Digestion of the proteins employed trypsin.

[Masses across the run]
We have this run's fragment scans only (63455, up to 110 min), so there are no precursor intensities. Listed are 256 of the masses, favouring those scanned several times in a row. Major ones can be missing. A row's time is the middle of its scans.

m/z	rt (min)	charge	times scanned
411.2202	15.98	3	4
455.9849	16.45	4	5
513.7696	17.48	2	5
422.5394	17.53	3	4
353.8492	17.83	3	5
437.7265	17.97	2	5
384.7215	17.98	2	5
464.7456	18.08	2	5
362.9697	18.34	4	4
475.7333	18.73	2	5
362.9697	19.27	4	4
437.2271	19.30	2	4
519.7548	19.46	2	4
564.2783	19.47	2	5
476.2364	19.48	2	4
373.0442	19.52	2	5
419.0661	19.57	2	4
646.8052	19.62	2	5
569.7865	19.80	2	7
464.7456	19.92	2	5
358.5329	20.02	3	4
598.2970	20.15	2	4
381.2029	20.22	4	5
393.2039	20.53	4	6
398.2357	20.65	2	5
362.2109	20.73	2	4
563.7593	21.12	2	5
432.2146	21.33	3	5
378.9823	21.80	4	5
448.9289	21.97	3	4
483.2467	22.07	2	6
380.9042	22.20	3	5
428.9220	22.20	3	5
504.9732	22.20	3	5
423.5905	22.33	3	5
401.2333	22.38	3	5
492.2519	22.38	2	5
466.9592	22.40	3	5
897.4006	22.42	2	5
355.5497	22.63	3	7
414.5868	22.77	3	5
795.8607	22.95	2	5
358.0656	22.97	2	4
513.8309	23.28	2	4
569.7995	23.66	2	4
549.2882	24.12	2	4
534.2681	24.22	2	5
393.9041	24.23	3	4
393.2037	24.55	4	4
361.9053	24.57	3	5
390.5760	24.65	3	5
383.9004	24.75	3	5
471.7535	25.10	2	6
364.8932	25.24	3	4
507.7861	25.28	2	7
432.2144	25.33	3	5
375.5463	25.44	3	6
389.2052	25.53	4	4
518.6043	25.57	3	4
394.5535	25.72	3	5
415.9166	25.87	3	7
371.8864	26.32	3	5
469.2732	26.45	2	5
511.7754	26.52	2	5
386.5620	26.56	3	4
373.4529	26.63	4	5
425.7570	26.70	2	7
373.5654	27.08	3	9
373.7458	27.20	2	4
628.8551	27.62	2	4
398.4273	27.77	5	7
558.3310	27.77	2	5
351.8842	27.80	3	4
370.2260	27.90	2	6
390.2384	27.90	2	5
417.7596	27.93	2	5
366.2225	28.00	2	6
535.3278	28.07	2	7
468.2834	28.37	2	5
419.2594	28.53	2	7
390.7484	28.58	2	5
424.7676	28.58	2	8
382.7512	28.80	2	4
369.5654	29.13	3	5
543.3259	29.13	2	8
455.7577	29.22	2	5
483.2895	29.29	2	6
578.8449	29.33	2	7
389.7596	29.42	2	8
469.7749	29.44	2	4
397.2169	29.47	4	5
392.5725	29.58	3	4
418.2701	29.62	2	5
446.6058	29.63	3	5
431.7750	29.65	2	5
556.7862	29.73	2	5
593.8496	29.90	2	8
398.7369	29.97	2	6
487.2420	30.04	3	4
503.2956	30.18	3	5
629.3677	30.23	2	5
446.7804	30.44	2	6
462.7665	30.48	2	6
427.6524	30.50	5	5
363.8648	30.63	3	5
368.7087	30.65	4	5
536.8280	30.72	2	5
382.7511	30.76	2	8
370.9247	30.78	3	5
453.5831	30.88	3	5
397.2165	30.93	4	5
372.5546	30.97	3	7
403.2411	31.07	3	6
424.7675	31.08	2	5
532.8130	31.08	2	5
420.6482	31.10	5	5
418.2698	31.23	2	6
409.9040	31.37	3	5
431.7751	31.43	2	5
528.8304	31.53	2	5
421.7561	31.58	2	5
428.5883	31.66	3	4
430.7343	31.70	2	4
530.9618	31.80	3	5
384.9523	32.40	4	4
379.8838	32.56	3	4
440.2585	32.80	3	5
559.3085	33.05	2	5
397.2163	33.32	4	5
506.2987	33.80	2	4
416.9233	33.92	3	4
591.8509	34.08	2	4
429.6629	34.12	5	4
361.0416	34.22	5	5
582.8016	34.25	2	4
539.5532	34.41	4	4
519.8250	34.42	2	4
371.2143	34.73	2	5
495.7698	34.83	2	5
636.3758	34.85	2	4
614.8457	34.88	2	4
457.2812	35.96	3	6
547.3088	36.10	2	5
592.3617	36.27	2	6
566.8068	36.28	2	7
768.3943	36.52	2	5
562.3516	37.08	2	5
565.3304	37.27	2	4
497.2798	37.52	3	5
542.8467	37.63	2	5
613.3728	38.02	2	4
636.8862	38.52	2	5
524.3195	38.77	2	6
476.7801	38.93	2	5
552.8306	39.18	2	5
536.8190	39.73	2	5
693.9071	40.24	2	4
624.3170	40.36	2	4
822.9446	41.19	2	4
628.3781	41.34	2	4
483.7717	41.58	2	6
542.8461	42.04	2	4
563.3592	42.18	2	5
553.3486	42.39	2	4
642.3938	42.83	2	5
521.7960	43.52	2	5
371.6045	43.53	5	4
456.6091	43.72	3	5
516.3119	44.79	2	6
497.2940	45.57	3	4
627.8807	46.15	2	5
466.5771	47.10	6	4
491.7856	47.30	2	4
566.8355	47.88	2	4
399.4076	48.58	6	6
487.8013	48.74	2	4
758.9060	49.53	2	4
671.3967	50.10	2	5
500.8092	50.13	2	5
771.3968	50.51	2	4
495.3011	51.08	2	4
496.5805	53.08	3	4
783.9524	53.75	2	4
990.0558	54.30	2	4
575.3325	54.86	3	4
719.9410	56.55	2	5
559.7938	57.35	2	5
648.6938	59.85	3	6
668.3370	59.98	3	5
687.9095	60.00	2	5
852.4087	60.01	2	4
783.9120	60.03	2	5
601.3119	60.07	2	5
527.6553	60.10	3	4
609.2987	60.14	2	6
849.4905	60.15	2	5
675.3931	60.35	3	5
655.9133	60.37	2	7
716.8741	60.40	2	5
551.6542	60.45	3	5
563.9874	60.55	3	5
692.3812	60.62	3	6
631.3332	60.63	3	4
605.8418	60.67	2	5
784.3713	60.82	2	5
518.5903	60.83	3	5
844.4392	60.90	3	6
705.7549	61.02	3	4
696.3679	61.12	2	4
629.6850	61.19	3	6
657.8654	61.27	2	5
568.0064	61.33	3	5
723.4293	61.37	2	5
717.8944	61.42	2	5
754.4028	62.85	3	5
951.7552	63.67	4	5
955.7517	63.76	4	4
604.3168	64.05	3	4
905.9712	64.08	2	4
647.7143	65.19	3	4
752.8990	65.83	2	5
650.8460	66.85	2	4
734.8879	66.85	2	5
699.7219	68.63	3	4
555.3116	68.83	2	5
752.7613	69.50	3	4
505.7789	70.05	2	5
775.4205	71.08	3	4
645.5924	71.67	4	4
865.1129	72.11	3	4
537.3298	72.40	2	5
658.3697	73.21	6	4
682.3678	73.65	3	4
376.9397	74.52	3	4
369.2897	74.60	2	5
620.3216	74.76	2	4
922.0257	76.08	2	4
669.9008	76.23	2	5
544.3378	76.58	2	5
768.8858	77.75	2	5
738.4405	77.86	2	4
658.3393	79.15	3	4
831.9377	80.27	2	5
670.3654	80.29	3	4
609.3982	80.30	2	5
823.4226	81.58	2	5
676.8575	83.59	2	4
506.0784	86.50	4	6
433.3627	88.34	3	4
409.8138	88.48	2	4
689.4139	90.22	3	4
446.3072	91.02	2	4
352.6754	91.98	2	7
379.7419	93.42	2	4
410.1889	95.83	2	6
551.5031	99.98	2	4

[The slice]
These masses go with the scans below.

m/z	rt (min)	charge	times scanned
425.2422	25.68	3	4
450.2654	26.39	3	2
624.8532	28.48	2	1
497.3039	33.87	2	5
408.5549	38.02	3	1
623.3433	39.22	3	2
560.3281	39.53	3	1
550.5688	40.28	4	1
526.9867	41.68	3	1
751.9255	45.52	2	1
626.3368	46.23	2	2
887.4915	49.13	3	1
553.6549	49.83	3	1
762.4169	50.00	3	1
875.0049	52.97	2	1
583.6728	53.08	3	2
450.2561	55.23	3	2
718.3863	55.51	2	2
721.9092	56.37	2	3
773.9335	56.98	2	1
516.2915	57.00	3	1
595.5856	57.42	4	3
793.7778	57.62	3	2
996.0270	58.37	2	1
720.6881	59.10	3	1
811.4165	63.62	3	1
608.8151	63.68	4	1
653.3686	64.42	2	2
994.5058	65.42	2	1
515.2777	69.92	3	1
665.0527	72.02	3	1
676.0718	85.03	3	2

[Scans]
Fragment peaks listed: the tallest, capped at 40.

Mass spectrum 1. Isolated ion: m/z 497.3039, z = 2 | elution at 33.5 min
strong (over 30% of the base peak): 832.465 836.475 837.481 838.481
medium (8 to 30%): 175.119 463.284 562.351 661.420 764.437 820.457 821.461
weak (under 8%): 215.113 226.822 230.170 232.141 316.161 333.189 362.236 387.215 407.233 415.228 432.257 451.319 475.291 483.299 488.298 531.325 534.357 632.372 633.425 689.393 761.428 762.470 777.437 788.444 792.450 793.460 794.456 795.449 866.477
Annotation: y1 (175.119); y2-NH3 (215.113); y2 (232.141); y3-NH3 (316.161); y3 (333.189); b1 (362.236); y4-NH3 (415.228); y4 (432.257); b2 (463.284); p-H2O(2+) (488.298); y5 (531.325); a3 (534.357); b3 (562.351); y6 (632.372); a4 (633.425); b4 (661.420); b5 (762.470)
Peptide call: [+304.2071]-GTVVTGR [near certain]

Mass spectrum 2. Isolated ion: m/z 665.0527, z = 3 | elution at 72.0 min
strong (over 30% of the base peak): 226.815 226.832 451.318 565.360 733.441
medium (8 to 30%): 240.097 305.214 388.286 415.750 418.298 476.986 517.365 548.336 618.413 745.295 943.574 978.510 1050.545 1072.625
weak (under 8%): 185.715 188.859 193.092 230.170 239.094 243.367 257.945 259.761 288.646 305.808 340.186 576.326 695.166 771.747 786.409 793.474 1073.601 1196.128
Annotation: whole tag (305.214); int. PLE (340.186); b1 (418.298); y1 (451.318); b2 (517.365); y2-NH3 (548.336); y2 (565.360); b3 (618.413); b4 (733.441); y4 (793.474); b6 (943.574); b7 (1072.625)
Peptide call: [+304.2071]-IVTDPLEQEVNK[+304.2071] [near certain]

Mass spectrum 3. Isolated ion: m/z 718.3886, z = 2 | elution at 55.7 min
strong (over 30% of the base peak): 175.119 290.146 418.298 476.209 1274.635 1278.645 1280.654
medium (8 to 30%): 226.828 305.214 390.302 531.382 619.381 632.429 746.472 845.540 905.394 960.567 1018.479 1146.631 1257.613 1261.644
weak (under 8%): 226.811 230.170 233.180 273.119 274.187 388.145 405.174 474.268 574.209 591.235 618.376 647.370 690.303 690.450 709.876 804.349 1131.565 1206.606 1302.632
Annotation: y1 (175.119); y2-NH3 (273.119); y2 (290.146); whole tag (305.214); y3-NH3 (388.145); a1 (390.302); y3 (405.174); b1 (418.298); y4 (476.209); b2 (531.382); y5-NH3 (574.209); y5 (591.235); b3 (632.429); y6 (690.303); p-NH3(2+) (709.876); b4 (746.472); y7 (804.349); b5 (845.540); y8 (905.394); b6 (960.567); y9 (1018.479); b8 (1146.631)
Peptide call: [+304.2071]-LITNVDADDR [near certain]

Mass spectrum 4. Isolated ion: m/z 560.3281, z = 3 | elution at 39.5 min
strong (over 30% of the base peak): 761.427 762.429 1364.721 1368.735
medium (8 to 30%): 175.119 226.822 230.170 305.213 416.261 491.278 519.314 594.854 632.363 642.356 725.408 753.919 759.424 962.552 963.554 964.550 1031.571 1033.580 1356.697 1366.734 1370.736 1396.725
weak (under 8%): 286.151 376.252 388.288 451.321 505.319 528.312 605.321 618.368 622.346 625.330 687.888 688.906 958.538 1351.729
Annotation: y1 (175.119); y2-NH3 (286.151); whole tag (305.213); b1 (376.252); y3 (416.261); b2 (491.278); b4(2+) (519.314); y7(2+) (594.854); b3 (605.321); y5-NH3 (625.330); b6(2+) (632.363); y5 (642.356); b7(2+) (688.906)
Peptide call: [+304.2071]-ADNK[+304.2071]PELQR [near certain]

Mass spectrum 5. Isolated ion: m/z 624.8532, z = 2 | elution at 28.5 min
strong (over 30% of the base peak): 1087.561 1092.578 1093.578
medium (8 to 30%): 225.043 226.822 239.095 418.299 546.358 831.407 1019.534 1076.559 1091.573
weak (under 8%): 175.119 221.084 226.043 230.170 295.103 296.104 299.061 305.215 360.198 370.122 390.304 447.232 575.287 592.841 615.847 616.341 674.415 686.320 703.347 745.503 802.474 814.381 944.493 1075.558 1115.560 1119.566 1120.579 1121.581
Annotation: y1 (175.119); whole tag (305.215); y3 (360.198); a1 (390.304); b1 (418.299); y4 (447.232); b2 (546.358); y5 (575.287); p-H2O(2+) (615.847); p-NH3(2+) (616.341); b3 (674.415); y6-NH3 (686.320); y6 (703.347); b4 (802.474); y7-NH3 (814.381); y7 (831.407)
Peptide call: [+304.2071]-LQQQSQGR [near certain]

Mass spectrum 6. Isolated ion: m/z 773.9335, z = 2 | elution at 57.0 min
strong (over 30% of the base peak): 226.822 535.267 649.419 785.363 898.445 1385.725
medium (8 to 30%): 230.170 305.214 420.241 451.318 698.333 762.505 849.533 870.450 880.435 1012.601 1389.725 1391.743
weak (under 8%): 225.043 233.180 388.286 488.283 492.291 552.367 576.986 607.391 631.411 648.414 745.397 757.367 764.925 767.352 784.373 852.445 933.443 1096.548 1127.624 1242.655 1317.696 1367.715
Annotation: whole tag (305.214); b1 (420.241); y1 (451.318); b2 (535.267); y2 (552.367); y3-H2O (631.411); y3 (649.419); b3 (698.333); a4 (757.367); y4 (762.505); p-H2O(2+) (764.925); b4-H2O (767.352); b4 (785.363); y5 (849.533); a5 (870.450); b5-H2O (880.435); b5 (898.445); y6 (1012.601); b7 (1096.548); y7 (1127.624)
Peptide call: [+304.2071]-DDYSLPTK[+304.2071] [near certain]

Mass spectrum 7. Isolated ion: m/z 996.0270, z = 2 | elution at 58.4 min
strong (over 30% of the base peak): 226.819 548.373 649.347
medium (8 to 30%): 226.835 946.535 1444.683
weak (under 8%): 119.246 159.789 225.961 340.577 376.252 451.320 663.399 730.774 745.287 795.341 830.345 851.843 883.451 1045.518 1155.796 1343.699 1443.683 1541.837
Annotation: b1 (376.252); y1 (451.320); y2 (548.373); b4 (649.347); y3 (663.399); y5 (946.535); b8 (1045.518); b11 (1443.683); b11 iso1 (1444.683)
Peptide call: [+304.2071]-ASADPQGNPWDPK[+304.2071] [near certain]

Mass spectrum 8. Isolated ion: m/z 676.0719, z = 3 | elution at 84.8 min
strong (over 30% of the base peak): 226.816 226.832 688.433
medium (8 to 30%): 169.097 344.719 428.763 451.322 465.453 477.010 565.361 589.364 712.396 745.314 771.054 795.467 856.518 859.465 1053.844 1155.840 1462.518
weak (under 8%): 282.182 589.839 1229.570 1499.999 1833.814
Annotation: int. PAL (282.182); y1 (451.322); y2 (565.361); b3 (589.364); b4 (688.433); y3 (712.396); y4-CH4SO (795.467); b6 (856.518); y4 (859.465)
Peptide call: [+304.2071]-QVGVPALVVFM[+15.9949]NK[+304.2071] [near certain]

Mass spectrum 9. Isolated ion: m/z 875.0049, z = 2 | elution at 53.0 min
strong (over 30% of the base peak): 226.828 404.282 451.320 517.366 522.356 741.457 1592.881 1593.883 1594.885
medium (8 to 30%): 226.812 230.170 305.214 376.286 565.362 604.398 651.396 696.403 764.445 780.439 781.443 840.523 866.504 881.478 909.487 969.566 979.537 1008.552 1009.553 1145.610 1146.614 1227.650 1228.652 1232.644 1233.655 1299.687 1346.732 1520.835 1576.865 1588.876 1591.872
Annotation: whole tag (305.214); a1 (376.286); b1 (404.282); y1 (451.320); b2 (517.366); y2 (522.356); b3 (604.398); y3 (651.396); b4 (741.457); y4 (780.439); b5 (840.523); y5 (909.487); b6 (969.566); y6 (1008.552); y6 iso1 (1009.553); y7 (1145.610); b8 (1227.650); b8 iso1 (1228.652); y8 (1232.644); y8 iso1 (1233.655)
Peptide call: [+304.2071]-VISHVEEEAK[+304.2071] [near certain]

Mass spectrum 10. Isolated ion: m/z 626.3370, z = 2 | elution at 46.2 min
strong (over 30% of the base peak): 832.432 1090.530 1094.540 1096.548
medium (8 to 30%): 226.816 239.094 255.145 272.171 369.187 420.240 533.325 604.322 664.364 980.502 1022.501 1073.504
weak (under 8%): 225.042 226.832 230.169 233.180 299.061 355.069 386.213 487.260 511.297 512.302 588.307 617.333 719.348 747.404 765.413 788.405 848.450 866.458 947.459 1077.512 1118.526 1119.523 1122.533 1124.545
Annotation: y2-NH3 (255.145); y2 (272.171); y3-NH3 (369.187); y3 (386.213); b1 (420.240); y4 (487.260); b2 (533.325); y5 (588.307); p-H2O(2+) (617.333); b3 (664.364); y6 (719.348); b4-H2O (747.404); b4 (765.413); y7 (832.432); b5-H2O (848.450); b5 (866.458); b6 (980.502)
Peptide call: [+304.2071]-DLMTTNPR [near certain]

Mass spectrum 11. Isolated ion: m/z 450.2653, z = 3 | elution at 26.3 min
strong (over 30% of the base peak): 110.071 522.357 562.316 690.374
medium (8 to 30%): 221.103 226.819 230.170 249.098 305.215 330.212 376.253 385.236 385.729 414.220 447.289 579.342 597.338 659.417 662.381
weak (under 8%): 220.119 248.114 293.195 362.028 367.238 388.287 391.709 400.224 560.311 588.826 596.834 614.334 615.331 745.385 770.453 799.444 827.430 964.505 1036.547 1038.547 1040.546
Annotation: imm(H) (110.071); whole tag (305.215); y3(2+) (330.212); b1 (376.253); y4-NH3(2+) (385.729); b5(2+) (414.220); b2 (447.289); y2 (522.357); b3 (562.316); y3 (659.417); a4 (662.381); b4 (690.374); y4-NH3 (770.453); a5 (799.444); b5 (827.430)
Peptide call: [+304.2071]-AADQHAK[+304.2071] [very likely]

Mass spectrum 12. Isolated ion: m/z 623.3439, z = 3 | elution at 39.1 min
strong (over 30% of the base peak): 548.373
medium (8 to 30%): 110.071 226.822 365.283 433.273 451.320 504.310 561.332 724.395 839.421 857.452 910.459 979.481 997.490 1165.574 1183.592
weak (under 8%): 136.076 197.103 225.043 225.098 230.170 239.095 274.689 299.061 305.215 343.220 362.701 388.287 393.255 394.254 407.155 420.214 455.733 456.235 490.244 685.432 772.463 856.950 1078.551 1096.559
Annotation: imm(H) (110.071); imm(Y) (136.076); int. SH-CO (197.103); int. SH (225.098); y2(2+) (274.689); whole tag (305.215); y3(2+) (343.220); int. AGYD (407.155); b1 (433.273); y1 (451.320); b2 (504.310); y2 (548.373); b3 (561.332); y3 (685.432); b4 (724.395); y4 (772.463); b5 (839.421); b6 (910.459); b7-H2O (979.481); b7 (997.490); b8-H2O (1078.551); b8 (1096.559); b9-H2O (1165.574); b9 (1183.592)
Peptide call: [+304.2071]-QAGYDASVSHPK[+304.2071] [near certain]

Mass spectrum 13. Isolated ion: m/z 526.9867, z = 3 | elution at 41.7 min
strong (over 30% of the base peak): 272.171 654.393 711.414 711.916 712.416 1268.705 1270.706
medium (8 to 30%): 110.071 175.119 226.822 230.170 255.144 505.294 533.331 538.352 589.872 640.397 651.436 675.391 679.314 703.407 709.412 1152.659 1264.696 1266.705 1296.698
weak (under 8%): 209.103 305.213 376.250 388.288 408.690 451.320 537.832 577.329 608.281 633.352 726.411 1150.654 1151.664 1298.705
Annotation: y1 (175.119); y2-NH3 (255.144); y2 (272.171); whole tag (305.213); b1 (376.250); b2 (505.294); b4(2+) (533.331); y6(2+) (537.832); b5(2+) (589.872); b3 (633.352); b6(2+) (654.393)
Peptide call: [+304.2071]-AEQK[+304.2071]LEPR [near certain]

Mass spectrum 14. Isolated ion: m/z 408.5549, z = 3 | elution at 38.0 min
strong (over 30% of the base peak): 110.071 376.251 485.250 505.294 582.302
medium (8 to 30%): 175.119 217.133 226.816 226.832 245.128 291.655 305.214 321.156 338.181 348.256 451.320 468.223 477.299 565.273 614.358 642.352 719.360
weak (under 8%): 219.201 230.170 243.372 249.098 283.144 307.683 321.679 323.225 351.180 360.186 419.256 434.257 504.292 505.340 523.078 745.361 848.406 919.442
Annotation: imm(H) (110.071); y1 (175.119); int. PF-CO (217.133); int. PF (245.128); y4-NH3(2+) (283.144); y4(2+) (291.655); whole tag (305.214); y2-NH3 (321.156); b3(2+) (321.679); y2 (338.181); a1 (348.256); y5(2+) (360.186); b1 (376.251); y3-NH3 (468.223); a2 (477.299); y3 (485.250); b2 (505.294); y4-NH3 (565.273); y4 (582.302); a3 (614.358); b3 (642.352); y5 (719.360); y6 (848.406)
Peptide call: [+304.2071]-AEHPFYR [near certain]

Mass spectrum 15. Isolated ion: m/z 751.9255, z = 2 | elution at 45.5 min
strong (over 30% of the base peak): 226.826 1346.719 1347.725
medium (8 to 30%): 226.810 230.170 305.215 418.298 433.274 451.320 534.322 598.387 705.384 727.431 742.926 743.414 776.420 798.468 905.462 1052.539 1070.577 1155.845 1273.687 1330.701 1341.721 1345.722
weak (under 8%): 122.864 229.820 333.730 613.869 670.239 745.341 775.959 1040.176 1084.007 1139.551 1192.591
Annotation: whole tag (305.215); b1 (433.274); y1 (451.320); b2 (534.322); y2 (598.387); b4 (705.384); y3 (727.431); p-H2O(2+) (742.926); p-NH3(2+) (743.414); b5 (776.420); y4 (798.468); b6 (905.462); b7 (1052.539); y7 (1070.577)
Peptide call: [+304.2071]-QTGNAEFK[+304.2071] [near certain]

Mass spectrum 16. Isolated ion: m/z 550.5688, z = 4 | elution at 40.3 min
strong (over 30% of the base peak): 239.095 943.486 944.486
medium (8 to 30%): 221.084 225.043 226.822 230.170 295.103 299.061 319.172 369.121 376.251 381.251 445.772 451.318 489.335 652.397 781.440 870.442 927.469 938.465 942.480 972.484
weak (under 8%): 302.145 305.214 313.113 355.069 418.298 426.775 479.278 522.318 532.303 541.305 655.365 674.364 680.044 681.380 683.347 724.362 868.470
Annotation: whole tag (305.214); y4(2+) (381.251); b2(2+) (426.775); y5(2+) (445.772); b5-H2O(2+) (532.303); b5(2+) (541.305); b7(2+) (655.365); y10(2+) (674.364)
Peptide call: [+304.2071]-K[+304.2071]N[+0.9840]GGDIDEPGK[+304.2071]R [toss-up]

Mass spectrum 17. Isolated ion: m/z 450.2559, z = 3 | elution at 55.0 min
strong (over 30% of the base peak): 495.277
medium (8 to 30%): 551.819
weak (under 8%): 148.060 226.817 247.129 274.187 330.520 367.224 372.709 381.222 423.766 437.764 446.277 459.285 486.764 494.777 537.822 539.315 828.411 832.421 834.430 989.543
Annotation: y1 (148.060); y2 (247.129); b3-NH3(2+) (372.709); b3(2+) (381.222); b4(2+) (437.764); b5-NH3(2+) (486.764); b5(2+) (495.277); b6(2+) (551.819); b5 (989.543)
Peptide call: [+304.2071]-RYHLDIVE [near certain]

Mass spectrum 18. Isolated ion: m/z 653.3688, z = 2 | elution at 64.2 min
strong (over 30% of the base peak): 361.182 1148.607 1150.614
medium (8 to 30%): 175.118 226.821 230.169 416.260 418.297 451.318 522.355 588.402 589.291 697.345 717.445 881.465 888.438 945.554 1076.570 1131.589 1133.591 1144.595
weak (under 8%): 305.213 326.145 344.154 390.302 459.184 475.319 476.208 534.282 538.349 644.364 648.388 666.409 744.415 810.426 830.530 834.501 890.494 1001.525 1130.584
Annotation: y1 (175.118); whole tag (305.213); y3-NH3 (344.154); y3 (361.182); a1 (390.302); b1 (418.297); y4-NH3 (459.184); b2 (475.319); y4 (476.208); b3 (588.402); y5 (589.291); p-H2O(2+) (644.364); b4 (717.445); b5 (830.530); y8 (888.438); b6 (945.554)
Peptide call: [+304.2071]-LGLEIDGER [near certain]

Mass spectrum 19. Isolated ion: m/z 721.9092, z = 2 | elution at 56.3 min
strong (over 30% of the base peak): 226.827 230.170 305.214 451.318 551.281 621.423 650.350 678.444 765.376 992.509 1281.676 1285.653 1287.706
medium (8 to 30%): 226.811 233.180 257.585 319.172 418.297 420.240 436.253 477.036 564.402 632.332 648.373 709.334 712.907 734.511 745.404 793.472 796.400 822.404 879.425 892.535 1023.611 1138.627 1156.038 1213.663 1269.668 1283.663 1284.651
Annotation: whole tag (305.214); b1 (436.253); y1 (451.318); b2 (551.281); y2 (564.402); y3 (621.423); b3-H2O (632.332); b3 (650.350); y4 (678.444); p-H2O(2+) (712.907); b4 (765.376); y5 (793.472); b5 (822.404); b6 (879.425); y6 (892.535); b7 (992.509)
Peptide call: [+304.2071]-MDVN[+0.9840]GGIK[+304.2071] [near certain]

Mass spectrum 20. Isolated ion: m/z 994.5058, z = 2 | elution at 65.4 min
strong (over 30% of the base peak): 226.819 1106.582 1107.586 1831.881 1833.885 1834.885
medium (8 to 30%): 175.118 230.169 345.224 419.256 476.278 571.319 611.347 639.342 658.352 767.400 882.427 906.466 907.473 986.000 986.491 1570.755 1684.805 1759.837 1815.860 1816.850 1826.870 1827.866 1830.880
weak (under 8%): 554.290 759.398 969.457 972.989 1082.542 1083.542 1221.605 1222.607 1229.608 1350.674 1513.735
Annotation: y1 (175.118); y3 (345.224); b1 (419.256); b2 (476.278); y5-NH3 (554.290); y5 (571.319); a3 (611.347); b3 (639.342); y6 (658.352); y7 (759.398); b4 (767.400); b5 (882.427); y8 (906.466); y8 iso1 (907.473); b6 (969.457); p-NH3(2+) (986.000); b7 (1082.542); b7 iso1 (1083.542); y10 (1106.582); y10 iso1 (1107.586); y11 (1221.605); y11 iso1 (1222.607); b8 (1229.608)
Peptide call: [+304.2071]-NGYQDSLFTSPEVAR [near certain]

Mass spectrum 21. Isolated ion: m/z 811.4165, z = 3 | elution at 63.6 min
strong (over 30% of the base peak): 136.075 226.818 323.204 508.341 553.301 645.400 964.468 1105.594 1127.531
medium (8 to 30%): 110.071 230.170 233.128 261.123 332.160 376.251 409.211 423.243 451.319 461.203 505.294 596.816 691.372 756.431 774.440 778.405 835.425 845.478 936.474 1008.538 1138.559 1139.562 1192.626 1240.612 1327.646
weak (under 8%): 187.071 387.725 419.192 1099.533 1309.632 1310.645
Annotation: imm(H) (110.071); imm(Y) (136.075); int. GE (187.071); int. PY-CO (233.128); int. PY (261.123); y3(2+) (323.204); int. PYA (332.160); b1 (376.251); y4(2+) (387.725); int. SPYA (419.192); y5(2+) (423.243); y1 (451.319); int. PYAE (461.203); b2 (505.294); y2 (508.341); y7(2+) (553.301); y8(2+) (596.816); y3 (645.400); b3 (691.372); y4-H2O (756.431); y4 (774.440); b4 (778.405); b5 (835.425); y5 (845.478); a6 (936.474); b6 (964.468); y6 (1008.538); a7 (1099.533); y7 (1105.594); b7 (1127.531); y8 (1192.626); b8 (1240.612); b9-H2O (1309.632); b9-H2O iso1 (1310.645); b9 (1327.646)
Peptide call: [+304.2071]-AEWSGEYISPYAEHGK[+304.2071] [near certain]

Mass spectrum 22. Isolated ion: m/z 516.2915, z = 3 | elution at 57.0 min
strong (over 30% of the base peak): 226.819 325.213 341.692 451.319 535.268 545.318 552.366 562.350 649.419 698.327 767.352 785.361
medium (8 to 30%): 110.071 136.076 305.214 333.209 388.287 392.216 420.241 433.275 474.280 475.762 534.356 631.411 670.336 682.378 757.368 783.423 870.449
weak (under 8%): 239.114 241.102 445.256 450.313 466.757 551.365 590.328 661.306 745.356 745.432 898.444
Same neutral mass as scan 6, in a different charge state and at about the same time. Shared peaks include that scan's b1, b2, b3, b4, b5, y1, y2 and y3.
Annotation: imm(Y) (136.076); whole tag (305.214); y3(2+) (325.213); b1 (420.241); y1 (451.319); y2-H2O (534.356); b2 (535.268); y2 (552.366); y3-H2O (631.411); y3 (649.419); a3 (670.336); b3 (698.327); a4 (757.368); b4-H2O (767.352); b4 (785.361); a5 (870.449); b5 (898.444)
Peptide call: [+304.2071]-DDYSLPTK[+304.2071] [near certain]

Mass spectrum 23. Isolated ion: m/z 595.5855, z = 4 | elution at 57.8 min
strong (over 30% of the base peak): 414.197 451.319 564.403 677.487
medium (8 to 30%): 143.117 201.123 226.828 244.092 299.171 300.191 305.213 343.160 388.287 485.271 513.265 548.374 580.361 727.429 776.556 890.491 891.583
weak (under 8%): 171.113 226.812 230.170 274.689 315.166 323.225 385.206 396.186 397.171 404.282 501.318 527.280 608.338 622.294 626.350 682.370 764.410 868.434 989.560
Annotation: y2(2+) (274.689); whole tag (305.213); b1 (404.282); y1 (451.319); y2 (548.374); b3 (682.370); int. K[+304.2071]DTD (764.410); b5 (868.434)
Peptide call: [+304.2071]-VYDGESLK[+304.2071]DTDPK[+304.2071] [very likely]

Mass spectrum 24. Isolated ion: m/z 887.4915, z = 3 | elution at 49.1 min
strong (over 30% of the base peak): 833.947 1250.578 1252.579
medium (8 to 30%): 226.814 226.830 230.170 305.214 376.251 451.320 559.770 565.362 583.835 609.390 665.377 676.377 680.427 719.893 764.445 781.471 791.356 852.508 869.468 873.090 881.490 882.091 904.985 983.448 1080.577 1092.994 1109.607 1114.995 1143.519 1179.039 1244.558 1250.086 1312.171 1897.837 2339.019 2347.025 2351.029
Annotation: whole tag (305.214); y1 (451.320); b5(2+) (583.835); y3 (609.390); b7(2+) (676.377); y4 (680.427); b8(2+) (719.893); y5-NH3 (764.445); y5 (781.471); b10(2+) (833.947); y6 (852.508); b11(2+) (869.468); p-H2O(3+) (881.490); b12(2+) (904.985); y9 (1109.607)
Peptide call: [+304.2071]-K[+304.2071]DANEGQSIDAAATASAK[+304.2071] [near certain]

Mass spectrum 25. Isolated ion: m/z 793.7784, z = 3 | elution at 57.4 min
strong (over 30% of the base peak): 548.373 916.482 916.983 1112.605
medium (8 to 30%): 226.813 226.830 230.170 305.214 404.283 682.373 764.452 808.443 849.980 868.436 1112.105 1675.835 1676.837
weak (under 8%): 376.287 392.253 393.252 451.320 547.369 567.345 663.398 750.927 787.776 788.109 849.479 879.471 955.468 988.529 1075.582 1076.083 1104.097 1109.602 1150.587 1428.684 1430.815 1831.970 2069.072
Same neutral mass as scan 23, in a different charge state and at about the same time. Recurring here: that scan's b1, b3, b5, y1 and y2.
Annotation: whole tag (305.214); a1 (376.287); b1 (404.283); y1 (451.320); y2 (548.373); b2 (567.345); y3 (663.398); b3 (682.373); b8(2+) (750.927); y4 (764.452); p-H2O(3+) (787.776); p-NH3(3+) (788.109); b9(2+) (808.443); y10(2+) (849.479); y10(2+) iso1 (849.980); b5 (868.436); y5 (879.471); b11(2+) (916.482); b11(2+) iso1 (916.983); b6 (955.468); y12(2+) (988.529); b11 (1831.970)
Peptide call: [+304.2071]-VYDGESLK[+304.2071]DTDPK[+304.2071] [near certain]

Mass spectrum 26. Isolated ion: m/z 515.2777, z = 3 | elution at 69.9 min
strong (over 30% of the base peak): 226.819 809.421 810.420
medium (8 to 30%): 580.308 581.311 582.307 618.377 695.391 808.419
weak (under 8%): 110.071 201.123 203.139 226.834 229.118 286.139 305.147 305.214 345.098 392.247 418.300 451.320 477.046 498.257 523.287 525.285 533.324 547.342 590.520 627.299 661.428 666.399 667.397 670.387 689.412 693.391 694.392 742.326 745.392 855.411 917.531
Annotation: imm(H) (110.071); y4-H2O(2+) (305.147); whole tag (305.214); b1 (418.300); y3 (498.257); b2 (547.342); b3 (618.377); y4 (627.299); b4 (689.412); y5 (742.326); y6 (855.411); b6 (917.531)
Peptide call: [+304.2071]-IQ[+0.9840]AALDEWHR [very likely]

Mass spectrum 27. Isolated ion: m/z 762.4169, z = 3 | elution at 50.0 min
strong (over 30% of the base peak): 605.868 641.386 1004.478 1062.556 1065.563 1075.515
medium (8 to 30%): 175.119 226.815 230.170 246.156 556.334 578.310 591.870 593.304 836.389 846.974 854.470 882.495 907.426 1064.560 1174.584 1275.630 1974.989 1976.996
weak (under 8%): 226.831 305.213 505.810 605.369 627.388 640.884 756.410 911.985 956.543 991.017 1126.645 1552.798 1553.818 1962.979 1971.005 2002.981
Annotation: y1 (175.119); y2 (246.156); whole tag (305.213); b4(2+) (505.810); b5(2+) (556.334); b3 (578.310); y5 (593.304); b6(2+) (605.868); b7(2+) (641.386); p-H2O(3+) (756.410); y8 (836.389); b12(2+) (846.974); y14(2+) (854.470); b13(2+) (882.495); y9 (907.426); y15(2+) (911.985); y10 (1004.478); y11 (1075.515); y12 (1174.584); y13 (1275.630)
Peptide call: [+304.2071]-GTDK[+304.2071]TVAPAGGEAFEAR [near certain]

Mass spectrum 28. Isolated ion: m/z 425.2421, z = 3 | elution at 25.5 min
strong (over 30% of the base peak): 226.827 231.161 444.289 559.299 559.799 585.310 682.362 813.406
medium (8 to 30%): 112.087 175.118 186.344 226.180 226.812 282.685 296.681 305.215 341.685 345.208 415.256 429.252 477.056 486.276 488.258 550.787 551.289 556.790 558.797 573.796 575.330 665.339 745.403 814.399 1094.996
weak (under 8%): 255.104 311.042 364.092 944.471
Annotation: imm(R-NH3) (112.087); y1 (175.118); b1(2+) (231.161); b2(2+) (296.681); whole tag (305.215); y6(2+) (341.685); b3(2+) (345.208); b5(2+) (429.252); b6(2+) (486.276); y4 (488.258); b2-NH3 (575.330); y5 (585.310); y6-NH3 (665.339); y6 (682.362); y7 (813.406)
Peptide call: [+304.2071]-RMPPANQR [near certain]

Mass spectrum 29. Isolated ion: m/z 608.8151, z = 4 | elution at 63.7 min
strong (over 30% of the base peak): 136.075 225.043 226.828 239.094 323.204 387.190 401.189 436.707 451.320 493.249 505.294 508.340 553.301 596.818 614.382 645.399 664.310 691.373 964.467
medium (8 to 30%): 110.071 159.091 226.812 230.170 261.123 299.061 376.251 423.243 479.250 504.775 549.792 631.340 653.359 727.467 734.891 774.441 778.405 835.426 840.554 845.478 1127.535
The same neutral mass as scan 21, in a different charge state and at about the same time. The peaks in common include scan 21's y2, y3, y3(2+), y4, y5, y5(2+), y7(2+) and y8(2+).
Annotation: imm(H) (110.071); imm(Y) (136.075); imm(W) (159.091); int. PY (261.123); y3(2+) (323.204); b1 (376.251); y5(2+) (423.243); y1 (451.320); y6(2+) (504.775); b2 (505.294); y2 (508.340); y7(2+) (553.301); y8(2+) (596.818); y3 (645.399); y9(2+) (653.359); b3 (691.373); y10(2+) (734.891); y4 (774.441); b4 (778.405); b5 (835.426); y5 (845.478); b6 (964.467); b7 (1127.535)
Peptide call: [+304.2071]-AEWSGEYISPYAEHGK[+304.2071] [near certain]

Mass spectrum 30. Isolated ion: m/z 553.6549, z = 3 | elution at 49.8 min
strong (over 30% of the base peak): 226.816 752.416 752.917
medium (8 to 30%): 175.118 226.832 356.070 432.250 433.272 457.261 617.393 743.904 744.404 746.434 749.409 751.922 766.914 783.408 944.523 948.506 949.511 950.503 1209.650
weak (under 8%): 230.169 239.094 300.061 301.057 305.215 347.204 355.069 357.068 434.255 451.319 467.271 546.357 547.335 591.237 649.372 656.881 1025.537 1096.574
Annotation: y1 (175.118); whole tag (305.215); y3 (347.204); b1 (433.272); y8(2+) (457.261); b2 (546.357); b3 (617.393); b9(2+) (656.881); b4 (746.434); y7-NH3 (783.408); y9-NH3 (1025.537); y10-NH3 (1096.574); y11-NH3 (1209.650)
Peptide call: [+304.2071]-QLAELPRAETAR [near certain]

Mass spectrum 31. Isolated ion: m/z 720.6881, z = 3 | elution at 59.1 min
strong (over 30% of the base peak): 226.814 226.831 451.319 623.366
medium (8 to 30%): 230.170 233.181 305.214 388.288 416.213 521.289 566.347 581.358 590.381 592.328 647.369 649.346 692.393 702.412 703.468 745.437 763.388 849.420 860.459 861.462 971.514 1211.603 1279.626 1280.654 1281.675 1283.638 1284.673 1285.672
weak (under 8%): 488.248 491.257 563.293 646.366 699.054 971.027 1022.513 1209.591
Annotation: whole tag (305.214); y7-H2O(2+) (416.213); b2 (521.289); y4 (563.293); b3 (592.328); b4 (649.346); b5 (763.388); y7 (849.420); y11 (1209.591)
Peptide call: [+304.2071]-DTAGNWSTATSQATWTR selected as M+2 [very likely]

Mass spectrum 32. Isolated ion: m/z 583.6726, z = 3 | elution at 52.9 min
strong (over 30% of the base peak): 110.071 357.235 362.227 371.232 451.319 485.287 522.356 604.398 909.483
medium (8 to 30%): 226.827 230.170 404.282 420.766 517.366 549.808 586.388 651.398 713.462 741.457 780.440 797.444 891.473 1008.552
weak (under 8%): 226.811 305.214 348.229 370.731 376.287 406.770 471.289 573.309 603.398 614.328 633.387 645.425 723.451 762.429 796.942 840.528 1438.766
Same neutral mass as scan 9, at another charge and at about the same time. Recurring here: that scan's b4, b5, y1, y2, y3, y4, y5 and y6.
Annotation: imm(H) (110.071); whole tag (305.214); b4-H2O(2+) (362.227); b4(2+) (371.232); a1 (376.287); b1 (404.282); b5(2+) (420.766); y1 (451.319); b6(2+) (485.287); b2 (517.366); y2 (522.356); b7(2+) (549.808); y7(2+) (573.309); b3-H2O (586.388); b3 (604.398); b8(2+) (614.328); y3-H2O (633.387); y3 (651.398); a4 (713.462); b4-H2O (723.451); b4 (741.457); y4-H2O (762.429); y4 (780.440); b5 (840.528); y5-H2O (891.473); y5 (909.483); y6 (1008.552)
Peptide call: [+304.2071]-VISHVEEEAK[+304.2071] [near certain]

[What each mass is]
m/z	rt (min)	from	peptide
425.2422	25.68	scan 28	[+304.2071]-RMPPANQR
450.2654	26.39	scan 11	[+304.2071]-AADQHAK[+304.2071]
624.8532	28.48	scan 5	[+304.2071]-LQQQSQGR
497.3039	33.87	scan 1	[+304.2071]-GTVVTGR
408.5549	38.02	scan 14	[+304.2071]-AEHPFYR
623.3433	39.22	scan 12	[+304.2071]-QAGYDASVSHPK[+304.2071]
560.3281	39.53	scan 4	[+304.2071]-ADNK[+304.2071]PELQR
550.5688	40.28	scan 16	[+304.2071]-K[+304.2071]N[+0.9840]GGDIDEPGK[+304.2071]R (uncertain)
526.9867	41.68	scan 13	[+304.2071]-AEQK[+304.2071]LEPR
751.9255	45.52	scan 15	[+304.2071]-QTGNAEFK[+304.2071]
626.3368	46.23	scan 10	[+304.2071]-DLMTTNPR
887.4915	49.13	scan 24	[+304.2071]-K[+304.2071]DANEGQSIDAAATASAK[+304.2071]
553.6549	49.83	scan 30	[+304.2071]-QLAELPRAETAR
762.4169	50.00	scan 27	[+304.2071]-GTDK[+304.2071]TVAPAGGEAFEAR
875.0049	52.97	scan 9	[+304.2071]-VISHVEEEAK[+304.2071]
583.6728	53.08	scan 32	[+304.2071]-VISHVEEEAK[+304.2071]
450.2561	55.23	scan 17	[+304.2071]-RYHLDIVE
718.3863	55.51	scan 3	[+304.2071]-LITNVDADDR
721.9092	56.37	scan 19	[+304.2071]-MDVN[+0.9840]GGIK[+304.2071]
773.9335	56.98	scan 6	[+304.2071]-DDYSLPTK[+304.2071]
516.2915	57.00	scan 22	[+304.2071]-DDYSLPTK[+304.2071]
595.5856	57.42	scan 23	[+304.2071]-VYDGESLK[+304.2071]DTDPK[+304.2071]
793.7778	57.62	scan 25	[+304.2071]-VYDGESLK[+304.2071]DTDPK[+304.2071]
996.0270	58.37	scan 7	[+304.2071]-ASADPQGNPWDPK[+304.2071]
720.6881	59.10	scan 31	[+304.2071]-DTAGNWSTATSQATWTR selected as M+2
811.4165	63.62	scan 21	[+304.2071]-AEWSGEYISPYAEHGK[+304.2071]
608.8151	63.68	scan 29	[+304.2071]-AEWSGEYISPYAEHGK[+304.2071]
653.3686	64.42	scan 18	[+304.2071]-LGLEIDGER
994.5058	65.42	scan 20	[+304.2071]-NGYQDSLFTSPEVAR
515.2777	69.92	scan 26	[+304.2071]-IQ[+0.9840]AALDEWHR
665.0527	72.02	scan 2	[+304.2071]-IVTDPLEQEVNK[+304.2071]
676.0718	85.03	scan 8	[+304.2071]-QVGVPALVVFM[+15.9949]NK[+304.2071]